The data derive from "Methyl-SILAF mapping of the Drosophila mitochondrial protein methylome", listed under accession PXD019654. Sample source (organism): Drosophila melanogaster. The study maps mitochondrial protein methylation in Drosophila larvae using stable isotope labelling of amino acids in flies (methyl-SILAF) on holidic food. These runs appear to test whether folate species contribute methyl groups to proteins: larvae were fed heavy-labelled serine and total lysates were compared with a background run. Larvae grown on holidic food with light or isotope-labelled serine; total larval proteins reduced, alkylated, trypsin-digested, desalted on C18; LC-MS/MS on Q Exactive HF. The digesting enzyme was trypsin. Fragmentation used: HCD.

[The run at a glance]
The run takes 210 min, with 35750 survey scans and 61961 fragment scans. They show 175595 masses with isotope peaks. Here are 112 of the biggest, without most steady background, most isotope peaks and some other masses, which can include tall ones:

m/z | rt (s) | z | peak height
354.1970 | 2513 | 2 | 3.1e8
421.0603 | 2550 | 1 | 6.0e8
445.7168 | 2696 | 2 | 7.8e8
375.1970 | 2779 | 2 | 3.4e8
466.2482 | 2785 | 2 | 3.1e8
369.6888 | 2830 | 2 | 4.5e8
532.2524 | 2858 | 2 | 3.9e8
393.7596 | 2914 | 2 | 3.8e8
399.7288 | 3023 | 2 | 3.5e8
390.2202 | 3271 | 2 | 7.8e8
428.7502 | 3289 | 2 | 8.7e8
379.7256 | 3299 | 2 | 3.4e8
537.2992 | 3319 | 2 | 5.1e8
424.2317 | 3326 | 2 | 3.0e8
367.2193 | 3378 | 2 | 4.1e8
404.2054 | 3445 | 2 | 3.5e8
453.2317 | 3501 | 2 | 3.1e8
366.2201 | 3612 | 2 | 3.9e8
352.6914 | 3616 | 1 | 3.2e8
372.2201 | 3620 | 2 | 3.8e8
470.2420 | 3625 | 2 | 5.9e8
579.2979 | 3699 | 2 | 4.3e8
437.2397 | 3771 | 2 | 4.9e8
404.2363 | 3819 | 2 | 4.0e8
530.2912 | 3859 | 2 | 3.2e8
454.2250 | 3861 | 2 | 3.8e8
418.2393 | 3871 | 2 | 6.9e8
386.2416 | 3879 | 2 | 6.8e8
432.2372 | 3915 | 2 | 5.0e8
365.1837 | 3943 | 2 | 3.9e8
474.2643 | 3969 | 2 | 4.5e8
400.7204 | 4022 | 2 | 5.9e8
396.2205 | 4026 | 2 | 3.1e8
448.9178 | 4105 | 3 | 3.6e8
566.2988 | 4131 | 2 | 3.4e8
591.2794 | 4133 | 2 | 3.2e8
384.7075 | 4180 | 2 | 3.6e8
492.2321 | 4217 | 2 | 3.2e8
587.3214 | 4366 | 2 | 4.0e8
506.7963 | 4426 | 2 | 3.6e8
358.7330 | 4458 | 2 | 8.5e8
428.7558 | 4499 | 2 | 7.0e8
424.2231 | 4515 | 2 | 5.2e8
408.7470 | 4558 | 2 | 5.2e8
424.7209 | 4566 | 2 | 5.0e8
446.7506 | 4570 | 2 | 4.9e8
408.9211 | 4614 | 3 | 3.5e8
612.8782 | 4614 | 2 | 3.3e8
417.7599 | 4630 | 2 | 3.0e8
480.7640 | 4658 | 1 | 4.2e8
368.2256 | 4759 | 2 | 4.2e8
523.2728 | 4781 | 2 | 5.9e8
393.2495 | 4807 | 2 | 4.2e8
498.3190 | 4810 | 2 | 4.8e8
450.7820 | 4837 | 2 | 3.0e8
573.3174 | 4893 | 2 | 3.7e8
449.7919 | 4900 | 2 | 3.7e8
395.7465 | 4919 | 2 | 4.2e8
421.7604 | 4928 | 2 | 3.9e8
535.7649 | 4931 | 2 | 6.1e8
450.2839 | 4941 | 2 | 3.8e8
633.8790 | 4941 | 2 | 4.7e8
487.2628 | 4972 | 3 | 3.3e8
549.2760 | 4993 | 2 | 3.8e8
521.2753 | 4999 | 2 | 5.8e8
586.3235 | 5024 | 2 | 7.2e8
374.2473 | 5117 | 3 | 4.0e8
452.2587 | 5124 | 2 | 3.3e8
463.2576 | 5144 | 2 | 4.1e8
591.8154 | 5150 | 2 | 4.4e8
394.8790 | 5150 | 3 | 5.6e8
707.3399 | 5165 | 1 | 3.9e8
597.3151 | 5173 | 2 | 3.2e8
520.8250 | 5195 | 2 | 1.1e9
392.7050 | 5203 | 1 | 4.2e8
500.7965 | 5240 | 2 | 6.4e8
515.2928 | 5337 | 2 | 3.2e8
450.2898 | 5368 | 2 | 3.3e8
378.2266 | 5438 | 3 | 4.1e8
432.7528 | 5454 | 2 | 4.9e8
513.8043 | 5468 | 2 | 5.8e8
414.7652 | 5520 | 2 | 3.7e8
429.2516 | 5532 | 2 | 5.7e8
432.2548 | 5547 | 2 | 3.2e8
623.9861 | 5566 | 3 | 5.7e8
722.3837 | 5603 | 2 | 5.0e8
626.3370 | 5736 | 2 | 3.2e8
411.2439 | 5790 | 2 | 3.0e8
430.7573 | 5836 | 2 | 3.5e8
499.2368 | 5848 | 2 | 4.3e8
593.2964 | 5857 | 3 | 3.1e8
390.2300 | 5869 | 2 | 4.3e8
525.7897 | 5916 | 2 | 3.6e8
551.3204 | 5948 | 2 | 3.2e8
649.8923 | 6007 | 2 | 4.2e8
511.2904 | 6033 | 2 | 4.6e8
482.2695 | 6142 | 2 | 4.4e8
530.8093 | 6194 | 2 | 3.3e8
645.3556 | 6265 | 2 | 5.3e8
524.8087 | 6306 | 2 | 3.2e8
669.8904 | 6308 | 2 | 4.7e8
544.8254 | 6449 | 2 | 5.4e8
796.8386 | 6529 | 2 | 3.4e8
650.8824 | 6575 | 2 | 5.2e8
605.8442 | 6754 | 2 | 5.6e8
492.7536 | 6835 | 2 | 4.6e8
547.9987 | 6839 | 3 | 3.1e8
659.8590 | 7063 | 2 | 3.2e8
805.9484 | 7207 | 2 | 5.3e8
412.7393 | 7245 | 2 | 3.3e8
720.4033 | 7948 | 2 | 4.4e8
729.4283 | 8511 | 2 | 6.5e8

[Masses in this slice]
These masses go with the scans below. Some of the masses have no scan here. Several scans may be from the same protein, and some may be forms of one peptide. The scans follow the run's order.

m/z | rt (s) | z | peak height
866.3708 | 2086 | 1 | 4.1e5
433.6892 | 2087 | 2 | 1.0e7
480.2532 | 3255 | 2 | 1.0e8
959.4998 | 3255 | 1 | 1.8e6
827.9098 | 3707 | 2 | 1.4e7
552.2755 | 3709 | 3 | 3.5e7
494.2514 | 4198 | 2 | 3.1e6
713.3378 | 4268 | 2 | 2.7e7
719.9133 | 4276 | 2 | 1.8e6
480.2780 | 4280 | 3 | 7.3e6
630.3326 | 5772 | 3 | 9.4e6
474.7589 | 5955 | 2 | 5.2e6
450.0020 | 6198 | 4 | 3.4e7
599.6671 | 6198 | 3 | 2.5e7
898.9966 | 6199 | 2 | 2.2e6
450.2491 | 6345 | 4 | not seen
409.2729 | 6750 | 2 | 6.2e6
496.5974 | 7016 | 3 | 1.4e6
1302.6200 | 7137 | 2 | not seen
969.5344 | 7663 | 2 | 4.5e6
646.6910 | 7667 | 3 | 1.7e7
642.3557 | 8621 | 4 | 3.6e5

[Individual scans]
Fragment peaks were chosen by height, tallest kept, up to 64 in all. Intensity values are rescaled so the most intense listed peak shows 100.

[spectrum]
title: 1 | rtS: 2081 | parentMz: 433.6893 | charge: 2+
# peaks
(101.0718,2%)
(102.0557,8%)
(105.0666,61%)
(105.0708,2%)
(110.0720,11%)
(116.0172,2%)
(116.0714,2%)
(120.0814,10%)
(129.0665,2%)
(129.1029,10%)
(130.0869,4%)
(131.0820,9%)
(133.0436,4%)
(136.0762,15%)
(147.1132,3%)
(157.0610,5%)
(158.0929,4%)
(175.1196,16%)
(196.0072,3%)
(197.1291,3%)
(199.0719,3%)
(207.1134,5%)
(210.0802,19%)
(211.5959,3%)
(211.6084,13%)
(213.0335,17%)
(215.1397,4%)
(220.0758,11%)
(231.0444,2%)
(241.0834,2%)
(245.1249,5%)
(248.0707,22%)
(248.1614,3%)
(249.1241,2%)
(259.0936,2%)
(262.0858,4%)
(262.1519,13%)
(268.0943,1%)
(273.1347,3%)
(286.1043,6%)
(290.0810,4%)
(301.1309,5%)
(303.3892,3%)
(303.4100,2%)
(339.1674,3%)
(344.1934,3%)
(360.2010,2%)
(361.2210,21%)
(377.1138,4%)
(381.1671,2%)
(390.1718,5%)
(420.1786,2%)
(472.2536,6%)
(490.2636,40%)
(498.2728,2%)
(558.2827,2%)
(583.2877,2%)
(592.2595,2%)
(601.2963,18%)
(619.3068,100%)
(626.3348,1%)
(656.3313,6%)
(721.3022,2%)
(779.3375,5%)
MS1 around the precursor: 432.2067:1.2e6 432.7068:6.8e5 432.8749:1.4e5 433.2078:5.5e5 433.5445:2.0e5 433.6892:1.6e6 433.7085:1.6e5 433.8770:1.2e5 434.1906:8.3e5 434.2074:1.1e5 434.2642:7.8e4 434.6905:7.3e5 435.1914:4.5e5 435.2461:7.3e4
Marked peaks: 102.0557: immonium E | 133.0436: immonium C(cam) | 158.0929: y_1-NH3+ | 175.1196: y_1+ | 220.0758: a_2+ | 241.0834: int EE-H2O | 245.1249: y_2-NH3+ | 248.0707: b_2+ | 259.0936: int EE | 262.0858: int C(cam)E-CO | 262.1519: y_2+ | 290.0810: int C(cam)E | 344.1934: y_3-NH3+ | 361.2210: y_3+ | 377.1138: b_3+ | 381.1671: y_6-H2O++ | 390.1718: y_6++ | 472.2536: y_4-H2O+ | 490.2636: y_4+ | 601.2963: y_5-H2O+ | 619.3068: y_5+ | 779.3375: y_6+
Possible identities:
  SC(cam)EEVSR (firm, 99%)
From: Isocitric dehydrogenase subunit beta (Idh3b, Q9VD58)

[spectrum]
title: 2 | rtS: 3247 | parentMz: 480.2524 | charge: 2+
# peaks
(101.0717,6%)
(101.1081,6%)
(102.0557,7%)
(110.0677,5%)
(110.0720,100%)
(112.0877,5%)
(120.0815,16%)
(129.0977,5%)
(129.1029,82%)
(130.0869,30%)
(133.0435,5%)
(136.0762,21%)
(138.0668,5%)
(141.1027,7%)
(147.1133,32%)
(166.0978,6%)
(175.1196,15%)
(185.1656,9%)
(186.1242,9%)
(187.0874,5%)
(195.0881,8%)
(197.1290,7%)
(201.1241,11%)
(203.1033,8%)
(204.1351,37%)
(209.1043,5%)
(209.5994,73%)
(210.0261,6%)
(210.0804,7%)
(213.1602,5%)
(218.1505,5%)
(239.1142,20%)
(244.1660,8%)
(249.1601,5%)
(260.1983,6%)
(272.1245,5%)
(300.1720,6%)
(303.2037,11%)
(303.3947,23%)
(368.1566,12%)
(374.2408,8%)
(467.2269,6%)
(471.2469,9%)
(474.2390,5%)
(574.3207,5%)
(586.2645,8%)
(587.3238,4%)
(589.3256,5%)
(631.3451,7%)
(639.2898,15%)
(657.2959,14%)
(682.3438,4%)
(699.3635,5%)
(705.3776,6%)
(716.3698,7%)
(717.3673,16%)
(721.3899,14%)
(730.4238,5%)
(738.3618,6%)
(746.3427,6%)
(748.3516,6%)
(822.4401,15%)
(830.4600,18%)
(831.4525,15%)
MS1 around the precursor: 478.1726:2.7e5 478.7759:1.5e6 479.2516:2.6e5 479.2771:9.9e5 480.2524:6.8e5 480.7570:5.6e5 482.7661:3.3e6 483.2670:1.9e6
Marked peaks: 101.1081: immonium K | 102.0557: immonium E | 110.0720: immonium H | 120.0815: immonium F | 129.1029: y_1-H2O+ | 130.0869: y_1-NH3+ | 147.1133: y_1+ | 186.1242: y_2-H2O+ | 204.1351: y_2+ | 239.1142: b_2+ | 272.1245: int AEA | 303.2037: y_3+ | 374.2408: y_4+ | 471.2469: precursor-H2O++ | 574.3207: y_6+ | 586.2645: b_5+ | 639.2898: b_6-H2O+ | 657.2959: b_6+ | 721.3899: y_7+ | 738.3618: b_7-H2O+ | 822.4401: y_8+
Possible identities:
  HTFAEAVGK (firm, 99%)
From: Isocitric dehydrogenase subunit beta (Idh3b, Q9VD58)

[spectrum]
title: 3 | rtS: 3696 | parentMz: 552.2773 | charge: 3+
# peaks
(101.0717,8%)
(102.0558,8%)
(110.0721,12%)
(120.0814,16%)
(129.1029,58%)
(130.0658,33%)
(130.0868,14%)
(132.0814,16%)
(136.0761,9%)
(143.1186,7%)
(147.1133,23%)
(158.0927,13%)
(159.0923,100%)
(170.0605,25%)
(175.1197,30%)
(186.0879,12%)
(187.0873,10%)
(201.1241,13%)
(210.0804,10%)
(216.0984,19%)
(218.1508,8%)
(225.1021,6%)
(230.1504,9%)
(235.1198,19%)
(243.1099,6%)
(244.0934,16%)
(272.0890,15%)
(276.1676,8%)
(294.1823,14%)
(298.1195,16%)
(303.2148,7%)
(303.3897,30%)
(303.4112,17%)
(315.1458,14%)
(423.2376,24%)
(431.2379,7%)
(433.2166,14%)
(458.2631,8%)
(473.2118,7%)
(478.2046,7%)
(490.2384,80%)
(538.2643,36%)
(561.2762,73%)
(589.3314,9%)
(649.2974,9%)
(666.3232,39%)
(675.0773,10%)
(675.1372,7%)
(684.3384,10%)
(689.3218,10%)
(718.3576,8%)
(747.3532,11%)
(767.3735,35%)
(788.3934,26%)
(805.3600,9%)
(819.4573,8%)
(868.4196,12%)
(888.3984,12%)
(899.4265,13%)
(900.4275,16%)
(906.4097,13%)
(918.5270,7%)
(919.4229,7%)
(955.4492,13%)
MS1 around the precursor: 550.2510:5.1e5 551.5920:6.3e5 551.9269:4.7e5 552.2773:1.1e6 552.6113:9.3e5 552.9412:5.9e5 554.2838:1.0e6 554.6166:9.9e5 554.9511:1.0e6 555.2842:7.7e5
Marked peaks: 101.0717: immonium Q | 120.0814: immonium F | 158.0927: y_1-NH3+ | 175.1197: y_1+ | 230.1504: b_2+ | 243.1099: int GGQ | 276.1676: y_2+ | 423.2376: y_3+ | 458.2631: b_4+ | 538.2643: y_4+ | 649.2974: y_5-NH3+ | 666.3232: y_5+ | 767.3735: y_6+ | 868.4196: y_7+ | 955.4492: y_8+
Possible identities:
  TKDLGGQSTTQDFTR (firm, 99%)
From: Isocitric dehydrogenase subunit beta (Idh3b, Q9VD58)

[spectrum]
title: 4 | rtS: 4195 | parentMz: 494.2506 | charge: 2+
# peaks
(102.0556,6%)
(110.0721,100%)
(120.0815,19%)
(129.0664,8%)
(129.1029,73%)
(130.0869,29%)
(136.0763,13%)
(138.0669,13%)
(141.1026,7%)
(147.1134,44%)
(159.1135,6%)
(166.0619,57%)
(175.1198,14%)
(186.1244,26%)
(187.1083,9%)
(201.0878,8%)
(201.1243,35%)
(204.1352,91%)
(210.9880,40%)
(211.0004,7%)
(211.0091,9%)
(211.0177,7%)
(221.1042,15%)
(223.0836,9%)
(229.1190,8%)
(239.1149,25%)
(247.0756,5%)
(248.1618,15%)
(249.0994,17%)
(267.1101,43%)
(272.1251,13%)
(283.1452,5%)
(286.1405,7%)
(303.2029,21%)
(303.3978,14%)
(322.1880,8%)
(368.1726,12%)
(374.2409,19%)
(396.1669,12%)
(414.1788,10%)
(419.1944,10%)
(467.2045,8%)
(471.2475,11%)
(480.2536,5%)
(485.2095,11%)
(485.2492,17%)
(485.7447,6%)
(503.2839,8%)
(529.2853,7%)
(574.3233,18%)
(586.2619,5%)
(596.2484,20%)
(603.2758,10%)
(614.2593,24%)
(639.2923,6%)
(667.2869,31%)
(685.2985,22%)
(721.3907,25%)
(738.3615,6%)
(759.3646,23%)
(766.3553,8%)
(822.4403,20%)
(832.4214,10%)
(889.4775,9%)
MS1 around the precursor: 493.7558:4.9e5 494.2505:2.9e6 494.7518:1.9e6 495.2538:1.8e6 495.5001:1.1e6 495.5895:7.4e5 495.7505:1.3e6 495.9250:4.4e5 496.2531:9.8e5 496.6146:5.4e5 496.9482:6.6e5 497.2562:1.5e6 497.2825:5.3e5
Relative to scan 2, the neutral mass is about 28.00 Da heavier. Shared peaks include scan 2's y_1+, y_2+, y_3+, y_4+, y_6+, y_7+ and y_8+. Moved by the same mass: that scan's b_2+ to 267.1101, b_5+ to 614.2593, b_6+ to 685.2985.
Marked peaks: 102.0556: immonium E | 110.0721: immonium H | 120.0815: immonium F | 129.1029: y_1-H2O+ | 130.0869: y_1-NH3+ | 138.0669: a_1+ | 147.1134: y_1+ | 166.0619: b_1+ | 186.1244: y_2-H2O+ | 187.1083: y_2-NH3+ | 201.0878: int AE | 204.1352: y_2+ | 239.1149: a_2+ | 249.0994: b_2-H2O+ | 267.1101: b_2+ | 272.1251: int AEA | 303.2029: y_3+ | 374.2409: y_4+ | 396.1669: b_3-H2O+ | 414.1788: b_3+ | 419.1944: int FAEA | 467.2045: b_4-H2O+ | 485.2492: precursor-H2O++ | 503.2839: y_5+ | 574.3233: y_6+ | 586.2619: a_5+ | 596.2484: b_5-H2O+ | 614.2593: b_5+ | 667.2869: b_6-H2O+ | 685.2985: b_6+ | 721.3907: y_7+ | 766.3553: b_7-H2O+ | 822.4403: y_8+
Possible identities:
  (fo)-HTFAEAVGK (good, 90%)
From: Isocitric dehydrogenase subunit beta (Idh3b, Q9VD58)

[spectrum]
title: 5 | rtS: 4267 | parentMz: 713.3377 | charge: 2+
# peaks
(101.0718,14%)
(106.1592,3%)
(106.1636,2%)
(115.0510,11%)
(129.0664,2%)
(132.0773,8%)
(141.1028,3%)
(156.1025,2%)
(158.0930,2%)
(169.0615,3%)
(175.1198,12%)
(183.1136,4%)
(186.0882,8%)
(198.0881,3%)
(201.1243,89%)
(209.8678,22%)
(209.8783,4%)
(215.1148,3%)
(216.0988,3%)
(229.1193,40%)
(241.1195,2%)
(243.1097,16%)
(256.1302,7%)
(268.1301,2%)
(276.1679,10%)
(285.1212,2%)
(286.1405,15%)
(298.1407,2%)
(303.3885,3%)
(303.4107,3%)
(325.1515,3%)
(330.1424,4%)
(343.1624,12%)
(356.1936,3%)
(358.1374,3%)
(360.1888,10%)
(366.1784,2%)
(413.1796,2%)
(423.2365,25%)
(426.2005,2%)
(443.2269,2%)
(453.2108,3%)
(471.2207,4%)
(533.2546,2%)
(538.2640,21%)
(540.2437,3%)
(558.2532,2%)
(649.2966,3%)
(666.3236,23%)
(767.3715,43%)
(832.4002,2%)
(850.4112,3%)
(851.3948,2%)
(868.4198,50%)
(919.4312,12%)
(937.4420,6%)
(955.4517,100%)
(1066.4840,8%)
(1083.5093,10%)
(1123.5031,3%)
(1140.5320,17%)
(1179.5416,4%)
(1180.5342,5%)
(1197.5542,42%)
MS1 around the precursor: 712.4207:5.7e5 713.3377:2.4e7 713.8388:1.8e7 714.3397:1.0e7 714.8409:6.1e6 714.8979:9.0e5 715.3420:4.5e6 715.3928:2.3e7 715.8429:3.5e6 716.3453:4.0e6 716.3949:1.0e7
Against scan 3, this peptide measures about 229.15 Da lighter. The peaks in common include scan 3's y_1+, y_2+, y_3+, y_4+, y_5+, y_6+, y_7+ and y_8+. Shifted by that mass: that scan's b_4+ to 229.1193 (b_2+ here).
Marked peaks: 101.0718: immonium Q | 115.0510: int GG | 158.0930: y_1-NH3+ | 175.1198: y_1+ | 186.0882: int GQ | 198.0881: int QS-H2O | 201.1243: a_2+ | 216.0988: int QS | 229.1193: b_2+ | 243.1097: int GGQ | 268.1301: b_3-H2O+ | 276.1679: y_2+ | 286.1405: b_3+ | 325.1515: b_4-H2O+ | 330.1424: int GGQS | 343.1624: b_4+ | 356.1936: int LGGQ | 423.2365: y_3+ | 426.2005: y_7-NH3++ | 443.2269: a_5+ | 453.2108: b_5-H2O+ | 471.2207: b_5+ | 533.2546: y_9-H2O++ | 538.2640: y_4+ | 540.2437: b_6-H2O+ | 558.2532: b_6+ | 649.2966: y_5-NH3+ | 666.3236: y_5+ | 767.3715: y_6+ | 850.4112: y_7-H2O+ | 851.3948: y_7-NH3+ | 868.4198: y_7+ | 937.4420: y_8-H2O+ | 955.4517: y_8+ | 1066.4840: y_9-NH3+ | 1083.5093: y_9+ | 1123.5031: y_10-NH3+ | 1140.5320: y_10+ | 1179.5416: y_11-H2O+ | 1180.5342: y_11-NH3+ | 1197.5542: y_11+
Possible identities:
  DLGGQSTTQDFTR (firm, 99%)
From: Isocitric dehydrogenase subunit beta (Idh3b, Q9VD58)

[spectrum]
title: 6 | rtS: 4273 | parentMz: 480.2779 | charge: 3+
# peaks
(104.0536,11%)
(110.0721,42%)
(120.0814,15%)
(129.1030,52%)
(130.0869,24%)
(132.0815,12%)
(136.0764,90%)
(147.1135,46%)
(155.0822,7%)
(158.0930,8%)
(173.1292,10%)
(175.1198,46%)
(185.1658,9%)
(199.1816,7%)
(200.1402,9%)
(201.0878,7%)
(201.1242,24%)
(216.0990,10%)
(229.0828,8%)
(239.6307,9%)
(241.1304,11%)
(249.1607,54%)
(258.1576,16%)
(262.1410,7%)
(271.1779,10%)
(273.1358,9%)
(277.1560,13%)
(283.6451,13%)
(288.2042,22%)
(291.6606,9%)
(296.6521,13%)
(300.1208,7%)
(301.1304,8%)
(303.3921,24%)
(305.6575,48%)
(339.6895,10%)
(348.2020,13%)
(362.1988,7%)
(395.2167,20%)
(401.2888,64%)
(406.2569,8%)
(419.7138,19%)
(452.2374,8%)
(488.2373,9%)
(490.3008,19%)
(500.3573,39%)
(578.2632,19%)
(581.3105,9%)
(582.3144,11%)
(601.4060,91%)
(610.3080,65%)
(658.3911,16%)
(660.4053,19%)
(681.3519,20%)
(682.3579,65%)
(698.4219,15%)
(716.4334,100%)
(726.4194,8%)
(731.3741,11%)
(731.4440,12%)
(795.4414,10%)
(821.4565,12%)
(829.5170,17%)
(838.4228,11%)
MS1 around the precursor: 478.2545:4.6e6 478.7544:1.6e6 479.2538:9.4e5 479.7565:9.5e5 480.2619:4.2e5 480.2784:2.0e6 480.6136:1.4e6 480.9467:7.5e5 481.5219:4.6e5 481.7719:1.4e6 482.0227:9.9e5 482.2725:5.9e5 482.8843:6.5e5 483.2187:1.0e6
Marked peaks: 110.0721: immonium H | 158.0930: y_1-NH3+ | 173.1292: int TV-CO | 175.1198: y_1+ | 201.1242: int TV | 216.0990: int TN | 239.6307: b_4-H2O++ | 241.1304: b_2-NH3+ | 258.1576: b_2+ | 271.1779: y_2-NH3+ | 288.2042: y_2+ | 296.6521: b_5-H2O++ | 305.6575: b_5++ | 362.1988: b_6++ | 395.2167: b_3+ | 401.2888: y_3+ | 406.2569: y_7-H2O++ | 419.7138: b_7++ | 500.3573: y_4+ | 582.3144: a_5+ | 601.4060: y_5+ | 610.3080: b_5+ | 698.4219: y_6-H2O+ | 716.4334: y_6+ | 829.5170: y_7+ | 838.4228: b_7+
Possible identities:
  TRHTNIDTVIIR (firm, 99%)
From: Isocitric dehydrogenase subunit beta (Idh3b, Q9VD58)

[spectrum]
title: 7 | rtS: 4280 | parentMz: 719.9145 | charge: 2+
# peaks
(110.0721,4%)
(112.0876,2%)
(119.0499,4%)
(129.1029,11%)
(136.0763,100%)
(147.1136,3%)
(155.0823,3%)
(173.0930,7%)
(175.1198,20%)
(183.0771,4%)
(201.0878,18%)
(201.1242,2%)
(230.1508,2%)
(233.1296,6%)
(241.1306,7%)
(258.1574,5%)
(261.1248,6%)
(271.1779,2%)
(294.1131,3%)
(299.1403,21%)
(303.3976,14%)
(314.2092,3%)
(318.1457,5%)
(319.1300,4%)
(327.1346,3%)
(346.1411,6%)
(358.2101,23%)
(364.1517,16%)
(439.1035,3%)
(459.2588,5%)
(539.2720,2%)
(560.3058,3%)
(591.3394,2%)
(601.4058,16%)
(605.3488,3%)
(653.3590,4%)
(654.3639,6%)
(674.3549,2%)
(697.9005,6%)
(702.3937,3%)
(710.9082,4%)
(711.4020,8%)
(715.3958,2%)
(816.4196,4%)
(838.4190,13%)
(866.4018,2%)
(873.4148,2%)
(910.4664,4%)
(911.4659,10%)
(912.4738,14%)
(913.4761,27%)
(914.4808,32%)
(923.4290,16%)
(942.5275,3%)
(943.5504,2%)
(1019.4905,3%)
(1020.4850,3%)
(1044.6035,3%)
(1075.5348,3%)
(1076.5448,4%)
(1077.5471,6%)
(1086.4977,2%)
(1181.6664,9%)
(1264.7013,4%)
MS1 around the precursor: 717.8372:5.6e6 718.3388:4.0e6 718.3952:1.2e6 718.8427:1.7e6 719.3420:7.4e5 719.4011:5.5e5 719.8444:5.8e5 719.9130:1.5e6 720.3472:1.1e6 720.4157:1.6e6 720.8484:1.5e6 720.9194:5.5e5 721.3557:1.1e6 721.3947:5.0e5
Same neutral mass as scan 6, at another charge and at about the same time. The peaks in common include that scan's b_2+, b_7+, y_1+ and y_5+.
Marked peaks: 110.0721: immonium H | 112.0876: immonium R-NH3 | 175.1198: y_1+ | 241.1306: b_2-NH3+ | 258.1574: b_2+ | 271.1779: y_2-NH3+ | 591.3394: y_10++ | 601.4058: y_5+ | 710.9082: precursor-H2O++ | 711.4020: precursor-NH3++ | 838.4190: b_7+ | 943.5504: y_8+ | 1044.6035: y_9+ | 1181.6664: y_10+ | 1264.7013: b_11+
Possible identities:
  TRHTNIDTVIIR (good, 90%)
From: Isocitric dehydrogenase subunit beta (Idh3b, Q9VD58)

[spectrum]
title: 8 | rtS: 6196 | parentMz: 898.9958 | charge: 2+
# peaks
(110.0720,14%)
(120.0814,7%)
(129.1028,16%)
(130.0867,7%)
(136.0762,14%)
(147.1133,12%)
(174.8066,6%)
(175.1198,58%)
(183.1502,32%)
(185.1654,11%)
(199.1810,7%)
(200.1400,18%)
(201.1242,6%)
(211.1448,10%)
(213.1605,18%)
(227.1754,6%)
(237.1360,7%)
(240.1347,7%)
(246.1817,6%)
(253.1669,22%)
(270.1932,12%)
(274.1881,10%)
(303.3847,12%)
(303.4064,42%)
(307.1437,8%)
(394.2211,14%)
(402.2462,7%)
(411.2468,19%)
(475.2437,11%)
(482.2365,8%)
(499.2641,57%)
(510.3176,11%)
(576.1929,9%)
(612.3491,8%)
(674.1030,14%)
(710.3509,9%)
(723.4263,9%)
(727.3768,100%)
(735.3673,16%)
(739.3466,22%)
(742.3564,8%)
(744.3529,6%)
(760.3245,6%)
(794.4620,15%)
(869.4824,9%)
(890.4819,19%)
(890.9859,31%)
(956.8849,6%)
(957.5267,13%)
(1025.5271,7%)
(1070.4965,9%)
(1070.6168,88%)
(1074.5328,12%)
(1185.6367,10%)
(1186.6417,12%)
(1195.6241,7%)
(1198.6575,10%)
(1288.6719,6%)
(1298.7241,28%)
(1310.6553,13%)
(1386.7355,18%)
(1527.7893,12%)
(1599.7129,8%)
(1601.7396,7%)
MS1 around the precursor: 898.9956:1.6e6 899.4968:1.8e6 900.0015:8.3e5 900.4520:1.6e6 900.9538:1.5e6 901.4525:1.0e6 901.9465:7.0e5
Marked peaks: 110.0720: immonium H | 136.0762: immonium Y | 175.1198: y_1+ | 237.1360: int VH | 253.1669: b_2-NH3+ | 270.1932: b_2+ | 274.1881: y_2+ | 394.2211: y_3-NH3+ | 411.2468: y_3+ | 482.2365: b_4-NH3+ | 499.2641: b_4+ | 510.3176: y_4+ | 612.3491: b_5+ | 710.3509: b_6-NH3+ | 723.4263: y_6+ | 727.3768: b_6+ | 794.4620: y_7+ | 890.4819: precursor-NH3++ | 890.9859: precursor-NH3++ isotope | 957.5267: y_8+ | 1070.6168: y_9+ | 1185.6367: y_10+ | 1186.6417: y_10+ isotope | 1298.7241: y_11+ | 1386.7355: b_12+ | 1527.7893: y_13+
Possible identities:
  LRNDLDLYANVVHVR (firm, 99%)
From: Isocitric dehydrogenase subunit beta (Idh3b, Q9VD58)

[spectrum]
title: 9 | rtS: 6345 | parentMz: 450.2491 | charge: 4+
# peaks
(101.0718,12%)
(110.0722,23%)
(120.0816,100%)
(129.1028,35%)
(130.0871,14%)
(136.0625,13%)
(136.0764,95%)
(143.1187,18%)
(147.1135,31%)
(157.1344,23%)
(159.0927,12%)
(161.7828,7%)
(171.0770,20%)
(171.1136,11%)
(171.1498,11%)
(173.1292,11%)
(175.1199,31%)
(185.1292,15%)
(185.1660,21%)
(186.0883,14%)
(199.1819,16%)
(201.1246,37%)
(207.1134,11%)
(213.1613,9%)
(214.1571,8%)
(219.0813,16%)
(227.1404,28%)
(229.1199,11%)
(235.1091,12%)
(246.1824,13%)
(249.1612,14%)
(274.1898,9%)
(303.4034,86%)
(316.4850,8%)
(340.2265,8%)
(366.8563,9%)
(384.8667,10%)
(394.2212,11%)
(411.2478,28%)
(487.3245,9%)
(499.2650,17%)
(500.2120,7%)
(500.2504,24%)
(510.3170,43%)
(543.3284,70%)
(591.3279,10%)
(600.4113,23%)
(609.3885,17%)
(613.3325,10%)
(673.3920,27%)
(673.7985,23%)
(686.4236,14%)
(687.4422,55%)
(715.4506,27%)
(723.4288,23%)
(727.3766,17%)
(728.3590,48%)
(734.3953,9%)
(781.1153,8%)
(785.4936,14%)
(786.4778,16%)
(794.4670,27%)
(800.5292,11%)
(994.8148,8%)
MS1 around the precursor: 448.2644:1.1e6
Compared with scan 8, the neutral mass is about 0.99 Da heavier. Shared peaks include scan 8's y_1+, y_2+, y_3+, y_4+, y_6+ and y_7+. Moved by the same mass: scan 8's b_4+ to 500.2504, b_5+ to 613.3325, b_6+ to 728.3590.
Marked peaks: 110.0722: immonium H | 136.0764: immonium Y | 175.1199: y_1+ | 274.1898: y_2+ | 394.2212: y_3-NH3+ | 411.2478: y_3+ | 500.2504: b_4+ | 510.3170: y_4+ | 609.3885: y_5+ | 613.3325: b_5+ | 723.4288: y_6+ | 728.3590: b_6+ | 794.4670: y_7+
Possible identities:
  LRN(deam)DLDLYANVVHVR (good, 95%)
From: Isocitric dehydrogenase subunit beta (Idh3b, Q9VD58)

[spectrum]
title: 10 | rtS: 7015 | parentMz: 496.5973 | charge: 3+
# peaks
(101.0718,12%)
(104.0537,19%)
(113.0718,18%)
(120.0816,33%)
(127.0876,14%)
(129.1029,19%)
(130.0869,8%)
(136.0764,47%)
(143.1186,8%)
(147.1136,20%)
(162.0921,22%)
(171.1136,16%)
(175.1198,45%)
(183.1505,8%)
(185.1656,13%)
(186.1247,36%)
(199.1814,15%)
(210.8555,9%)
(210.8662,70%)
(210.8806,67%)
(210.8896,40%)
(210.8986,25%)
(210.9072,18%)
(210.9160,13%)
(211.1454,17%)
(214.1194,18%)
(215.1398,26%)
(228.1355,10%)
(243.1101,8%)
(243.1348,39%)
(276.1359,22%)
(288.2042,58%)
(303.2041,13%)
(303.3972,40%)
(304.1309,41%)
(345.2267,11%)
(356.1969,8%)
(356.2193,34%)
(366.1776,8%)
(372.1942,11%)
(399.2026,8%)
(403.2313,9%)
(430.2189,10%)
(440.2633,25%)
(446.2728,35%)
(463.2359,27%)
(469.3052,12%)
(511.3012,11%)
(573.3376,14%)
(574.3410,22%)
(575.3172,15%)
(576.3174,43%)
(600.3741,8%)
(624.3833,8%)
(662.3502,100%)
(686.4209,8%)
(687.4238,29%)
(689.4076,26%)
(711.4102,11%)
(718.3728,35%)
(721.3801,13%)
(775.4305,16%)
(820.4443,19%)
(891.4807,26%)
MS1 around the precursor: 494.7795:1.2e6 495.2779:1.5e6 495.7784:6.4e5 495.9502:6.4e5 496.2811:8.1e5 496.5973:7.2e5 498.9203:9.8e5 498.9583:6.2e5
Marked peaks: 104.0537: immonium M | 129.1029: y_1-H2O+ | 130.0869: y_1-NH3+ | 147.1136: y_1+ | 186.1247: a_2+ | 214.1194: b_2+ | 303.2041: y_3+ | 399.2026: b_4+ | 463.2359: y_4+ | 576.3174: y_5+ | 689.4076: y_6+ | 820.4443: y_7+ | 891.4807: y_8+
Possible identities:
  NVANPTAMLLC(cam)GVK (firm, 99%)
From: Isocitric dehydrogenase subunit beta (Idh3b, Q9VD58)
Apparently also in the isolation window: IELINQLSETGLR (3+), giving 175.1198: y_1+ | 243.1348: b_2+ | 288.2042: y_2+ | 345.2267: y_3+ | 356.2193: b_3+ | 446.2728: y_4+ | 469.3052: b_4+ | 575.3172: y_5+ | 662.3502: y_6+ | 711.4102: b_6+ | 775.4305: y_7+

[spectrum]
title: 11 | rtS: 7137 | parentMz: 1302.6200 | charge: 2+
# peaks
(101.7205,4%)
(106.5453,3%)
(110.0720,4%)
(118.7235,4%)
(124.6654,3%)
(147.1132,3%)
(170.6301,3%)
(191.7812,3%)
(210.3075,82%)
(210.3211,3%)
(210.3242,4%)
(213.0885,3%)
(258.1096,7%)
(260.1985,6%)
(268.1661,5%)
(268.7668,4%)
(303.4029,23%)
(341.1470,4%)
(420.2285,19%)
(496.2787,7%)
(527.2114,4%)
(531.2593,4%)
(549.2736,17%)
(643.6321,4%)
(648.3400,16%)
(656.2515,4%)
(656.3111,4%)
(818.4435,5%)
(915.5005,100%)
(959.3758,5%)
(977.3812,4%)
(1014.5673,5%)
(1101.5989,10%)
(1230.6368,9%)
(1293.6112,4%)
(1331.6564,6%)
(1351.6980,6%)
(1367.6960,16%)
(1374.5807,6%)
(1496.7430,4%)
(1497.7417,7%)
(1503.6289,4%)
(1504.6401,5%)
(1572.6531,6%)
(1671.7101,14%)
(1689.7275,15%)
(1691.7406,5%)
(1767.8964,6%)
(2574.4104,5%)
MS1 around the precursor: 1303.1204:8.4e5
Marked peaks: 110.0720: immonium H | 147.1132: y_1+ | 258.1096: b_2+ | 260.1985: y_2+ | 268.1661: int PGI | 341.1470: b_3-H2O+ | 420.2285: y_3+ | 496.2787: int PGIVE | 527.2114: b_5-H2O+ | 531.2593: y_4-H2O+ | 549.2736: y_4+ | 648.3400: y_5+ | 656.2515: b_6-H2O+ | 656.3111: int PGIVEC(cam) | 818.4435: y_7+ | 915.5005: y_8+ | 977.3812: b_9-H2O+ | 1014.5673: y_9+ | 1101.5989: y_10+ | 1230.6368: y_11+ | 1293.6112: precursor-H2O++ | 1367.6960: y_12+ | 1374.5807: b_12+ | 1496.7430: y_13+ | 1497.7417: y_13+ isotope | 1503.6289: b_13+ | 1504.6401: b_13+ isotope | 1572.6531: b_14-H2O+ | 1671.7101: b_15-H2O+ | 1689.7275: b_15+ | 1767.8964: y_16+
Possible identities:
  EQTEGEYSALEHESVPGIVEC(cam)LK (firm, 99%)
From: Isocitric dehydrogenase subunit beta (Idh3b, Q9VD58)

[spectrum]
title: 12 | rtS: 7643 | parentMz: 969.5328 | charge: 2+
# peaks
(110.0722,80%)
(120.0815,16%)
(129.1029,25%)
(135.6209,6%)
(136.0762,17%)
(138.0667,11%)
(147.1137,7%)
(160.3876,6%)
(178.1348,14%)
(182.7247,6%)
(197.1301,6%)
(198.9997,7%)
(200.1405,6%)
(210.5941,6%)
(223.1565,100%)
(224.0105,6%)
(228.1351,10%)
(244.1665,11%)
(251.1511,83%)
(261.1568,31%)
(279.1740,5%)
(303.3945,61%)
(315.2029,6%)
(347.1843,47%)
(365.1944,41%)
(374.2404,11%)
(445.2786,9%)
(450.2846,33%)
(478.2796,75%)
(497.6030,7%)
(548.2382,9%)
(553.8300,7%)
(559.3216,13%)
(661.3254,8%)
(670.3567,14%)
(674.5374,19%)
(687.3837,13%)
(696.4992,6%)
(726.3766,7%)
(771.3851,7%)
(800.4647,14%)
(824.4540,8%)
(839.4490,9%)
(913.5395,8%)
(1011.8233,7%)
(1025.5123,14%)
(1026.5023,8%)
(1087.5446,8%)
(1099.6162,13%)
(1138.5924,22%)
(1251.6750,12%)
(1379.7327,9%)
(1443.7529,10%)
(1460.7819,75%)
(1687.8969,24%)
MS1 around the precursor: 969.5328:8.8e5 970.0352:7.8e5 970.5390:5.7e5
Marked peaks: 110.0722: immonium H | 129.1029: y_1-H2O+ | 136.0762: immonium Y | 147.1137: y_1+ | 200.1405: int IN-CO | 223.1565: a_2+ | 228.1351: int IN | 251.1511: b_2+ | 261.1568: y_2+ | 347.1843: b_3-H2O+ | 365.1944: b_3+ | 374.2404: y_3+ | 445.2786: y_4+ | 450.2846: a_4+ | 478.2796: b_4+ | 548.2382: int PTYGE | 559.3216: y_5+ | 661.3254: int PTYGEI | 670.3567: y_6-NH3+ | 687.3837: y_6+ | 800.4647: y_7+ | 839.4490: b_7+ | 1025.5123: b_9+ | 1099.6162: y_10+ | 1138.5924: b_10+ | 1251.6750: b_11+ | 1379.7327: b_12+ | 1443.7529: y_13-NH3+ | 1460.7819: y_13+ | 1687.8969: y_15+
Possible identities:
  HINLPTYGEIIQNAINK (firm, 99%)
From: Isocitric dehydrogenase subunit beta (Idh3b, Q9VD58)

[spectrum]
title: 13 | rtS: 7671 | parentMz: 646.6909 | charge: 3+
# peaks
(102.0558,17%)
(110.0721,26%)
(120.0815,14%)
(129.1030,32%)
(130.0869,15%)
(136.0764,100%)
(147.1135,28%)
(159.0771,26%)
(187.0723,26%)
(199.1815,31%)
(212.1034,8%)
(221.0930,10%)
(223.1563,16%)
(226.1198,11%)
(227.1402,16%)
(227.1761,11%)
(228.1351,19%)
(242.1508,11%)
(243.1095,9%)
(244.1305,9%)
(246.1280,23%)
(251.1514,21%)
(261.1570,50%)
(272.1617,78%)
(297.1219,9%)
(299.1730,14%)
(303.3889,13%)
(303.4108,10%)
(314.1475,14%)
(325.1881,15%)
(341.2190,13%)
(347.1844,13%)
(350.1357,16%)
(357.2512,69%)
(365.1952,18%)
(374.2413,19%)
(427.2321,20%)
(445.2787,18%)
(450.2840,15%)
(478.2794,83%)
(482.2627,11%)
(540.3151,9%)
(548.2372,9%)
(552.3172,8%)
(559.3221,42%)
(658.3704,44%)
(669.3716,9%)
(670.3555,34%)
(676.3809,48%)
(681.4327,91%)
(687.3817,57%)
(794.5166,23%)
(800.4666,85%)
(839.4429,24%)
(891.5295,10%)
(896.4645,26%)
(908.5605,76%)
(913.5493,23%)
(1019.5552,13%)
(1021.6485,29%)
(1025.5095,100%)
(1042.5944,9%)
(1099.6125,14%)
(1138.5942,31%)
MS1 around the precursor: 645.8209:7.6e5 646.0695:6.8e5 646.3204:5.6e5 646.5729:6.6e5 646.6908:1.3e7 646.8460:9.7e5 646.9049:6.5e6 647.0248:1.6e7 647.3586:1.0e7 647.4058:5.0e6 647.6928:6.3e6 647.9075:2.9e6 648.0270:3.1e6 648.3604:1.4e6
Same neutral mass as scan 12, in a different charge state and at about the same time. Shared peaks include that scan's y_1+, y_2+, y_3+, y_4+, y_5+, y_6+, y_7+ and y_10+.
Marked peaks: 102.0558: immonium E | 110.0721: immonium H | 129.1030: y_1-H2O+ | 130.0869: y_1-NH3+ | 136.0764: immonium Y | 147.1135: y_1+ | 159.0771: int GE-CO | 187.0723: int GE | 199.1815: int II-CO | 221.0930: int YG | 223.1563: a_2+ | 227.1761: int II | 228.1351: int IN | 242.1508: int IQ | 243.1095: int QN | 244.1305: y_2-NH3+ | 251.1514: b_2+ | 261.1570: y_2+ | 299.1730: int NAI | 314.1475: int QNA | 325.1881: int NLP | 341.2190: int INL | 347.1844: b_3-H2O+ | 350.1357: int YGE | 365.1952: b_3+ | 374.2413: y_3+ | 427.2321: int IQNA | 445.2787: y_4+ | 450.2840: a_4+ | 478.2794: b_4+ | 548.2372: int PTYGE | 559.3221: y_5+ | 658.3704: b_6-H2O+ | 670.3555: y_6-NH3+ | 676.3809: b_6+ | 687.3817: y_6+ | 800.4666: y_7+ | 839.4429: b_7+ | 896.4645: b_8+ | 913.5493: y_8+ | 1025.5095: b_9+ | 1042.5944: y_9+ | 1099.6125: y_10+ | 1138.5942: b_10+
Possible identities:
  HINLPTYGEIIQNAINK (firm, 99%)
From: Isocitric dehydrogenase subunit beta (Idh3b, Q9VD58)

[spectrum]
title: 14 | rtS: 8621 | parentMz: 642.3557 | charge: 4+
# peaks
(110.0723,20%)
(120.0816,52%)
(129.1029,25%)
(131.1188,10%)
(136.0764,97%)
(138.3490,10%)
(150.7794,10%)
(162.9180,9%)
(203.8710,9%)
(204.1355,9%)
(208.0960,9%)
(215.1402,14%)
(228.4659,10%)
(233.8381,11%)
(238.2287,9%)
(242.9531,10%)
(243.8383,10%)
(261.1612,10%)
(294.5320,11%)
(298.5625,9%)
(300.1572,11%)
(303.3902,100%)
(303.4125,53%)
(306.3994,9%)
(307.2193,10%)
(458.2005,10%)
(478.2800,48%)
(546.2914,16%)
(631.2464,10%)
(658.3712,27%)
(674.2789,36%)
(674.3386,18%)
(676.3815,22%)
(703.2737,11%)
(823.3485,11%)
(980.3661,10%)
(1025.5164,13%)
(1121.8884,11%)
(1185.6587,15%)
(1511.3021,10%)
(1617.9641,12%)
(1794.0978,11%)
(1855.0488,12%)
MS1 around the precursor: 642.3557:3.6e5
Marked peaks: 110.0723: immonium H | 129.1029: y_1-H2O+ | 136.0764: immonium Y | 204.1355: y_2+ | 300.1572: int GEI | 478.2800: b_4+ | 546.2914: y_5+ | 658.3712: b_6-H2O+ | 676.3815: b_6+ | 1025.5164: b_9+ | 1185.6587: y_11+
Possible identities:
  HINLPTYGEIIQNAINKVLNDGK isolated at M+2 (good, 90%)
From: Isocitric dehydrogenase subunit beta (Idh3b, Q9VD58)

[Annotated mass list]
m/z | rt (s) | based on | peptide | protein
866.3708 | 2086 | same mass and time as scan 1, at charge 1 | SC(cam)EEVSR | Idh3b
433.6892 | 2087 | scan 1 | SC(cam)EEVSR | Idh3b
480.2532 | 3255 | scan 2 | HTFAEAVGK | Idh3b
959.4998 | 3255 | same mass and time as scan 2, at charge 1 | HTFAEAVGK | Idh3b
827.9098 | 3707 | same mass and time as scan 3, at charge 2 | TKDLGGQSTTQDFTR | Idh3b
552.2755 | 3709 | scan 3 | TKDLGGQSTTQDFTR | Idh3b
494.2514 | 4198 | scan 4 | (fo)-HTFAEAVGK | Idh3b
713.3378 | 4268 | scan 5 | DLGGQSTTQDFTR | Idh3b
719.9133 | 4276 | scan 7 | TRHTNIDTVIIR | Idh3b
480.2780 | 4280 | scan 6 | TRHTNIDTVIIR | Idh3b
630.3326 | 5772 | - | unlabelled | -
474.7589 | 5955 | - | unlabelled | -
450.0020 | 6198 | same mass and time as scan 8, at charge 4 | LRNDLDLYANVVHVR | Idh3b
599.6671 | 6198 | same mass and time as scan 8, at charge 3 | LRNDLDLYANVVHVR | Idh3b
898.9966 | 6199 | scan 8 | LRNDLDLYANVVHVR | Idh3b
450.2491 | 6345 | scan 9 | LRN(deam)DLDLYANVVHVR | Idh3b
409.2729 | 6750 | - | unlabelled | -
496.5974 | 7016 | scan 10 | NVANPTAMLLC(cam)GVK | Idh3b
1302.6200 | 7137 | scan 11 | EQTEGEYSALEHESVPGIVEC(cam)LK | Idh3b
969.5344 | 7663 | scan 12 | HINLPTYGEIIQNAINK | Idh3b
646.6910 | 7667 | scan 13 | HINLPTYGEIIQNAINK | Idh3b
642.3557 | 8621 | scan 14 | HINLPTYGEIIQNAINKVLNDGK isolated at M+2 | Idh3b

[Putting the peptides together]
- Scans 1, 2, 3, 4, 5, 6, 7, 8, 9, 10, 11, 12, 13 and 14: 10 peptides of Isocitric dehydrogenase subunit beta (Idh3b, Q9VD58). These scans cover residues 121-135, 142-176, 221-227, 298-320, 324-346 and 349-363 of its 370 residues.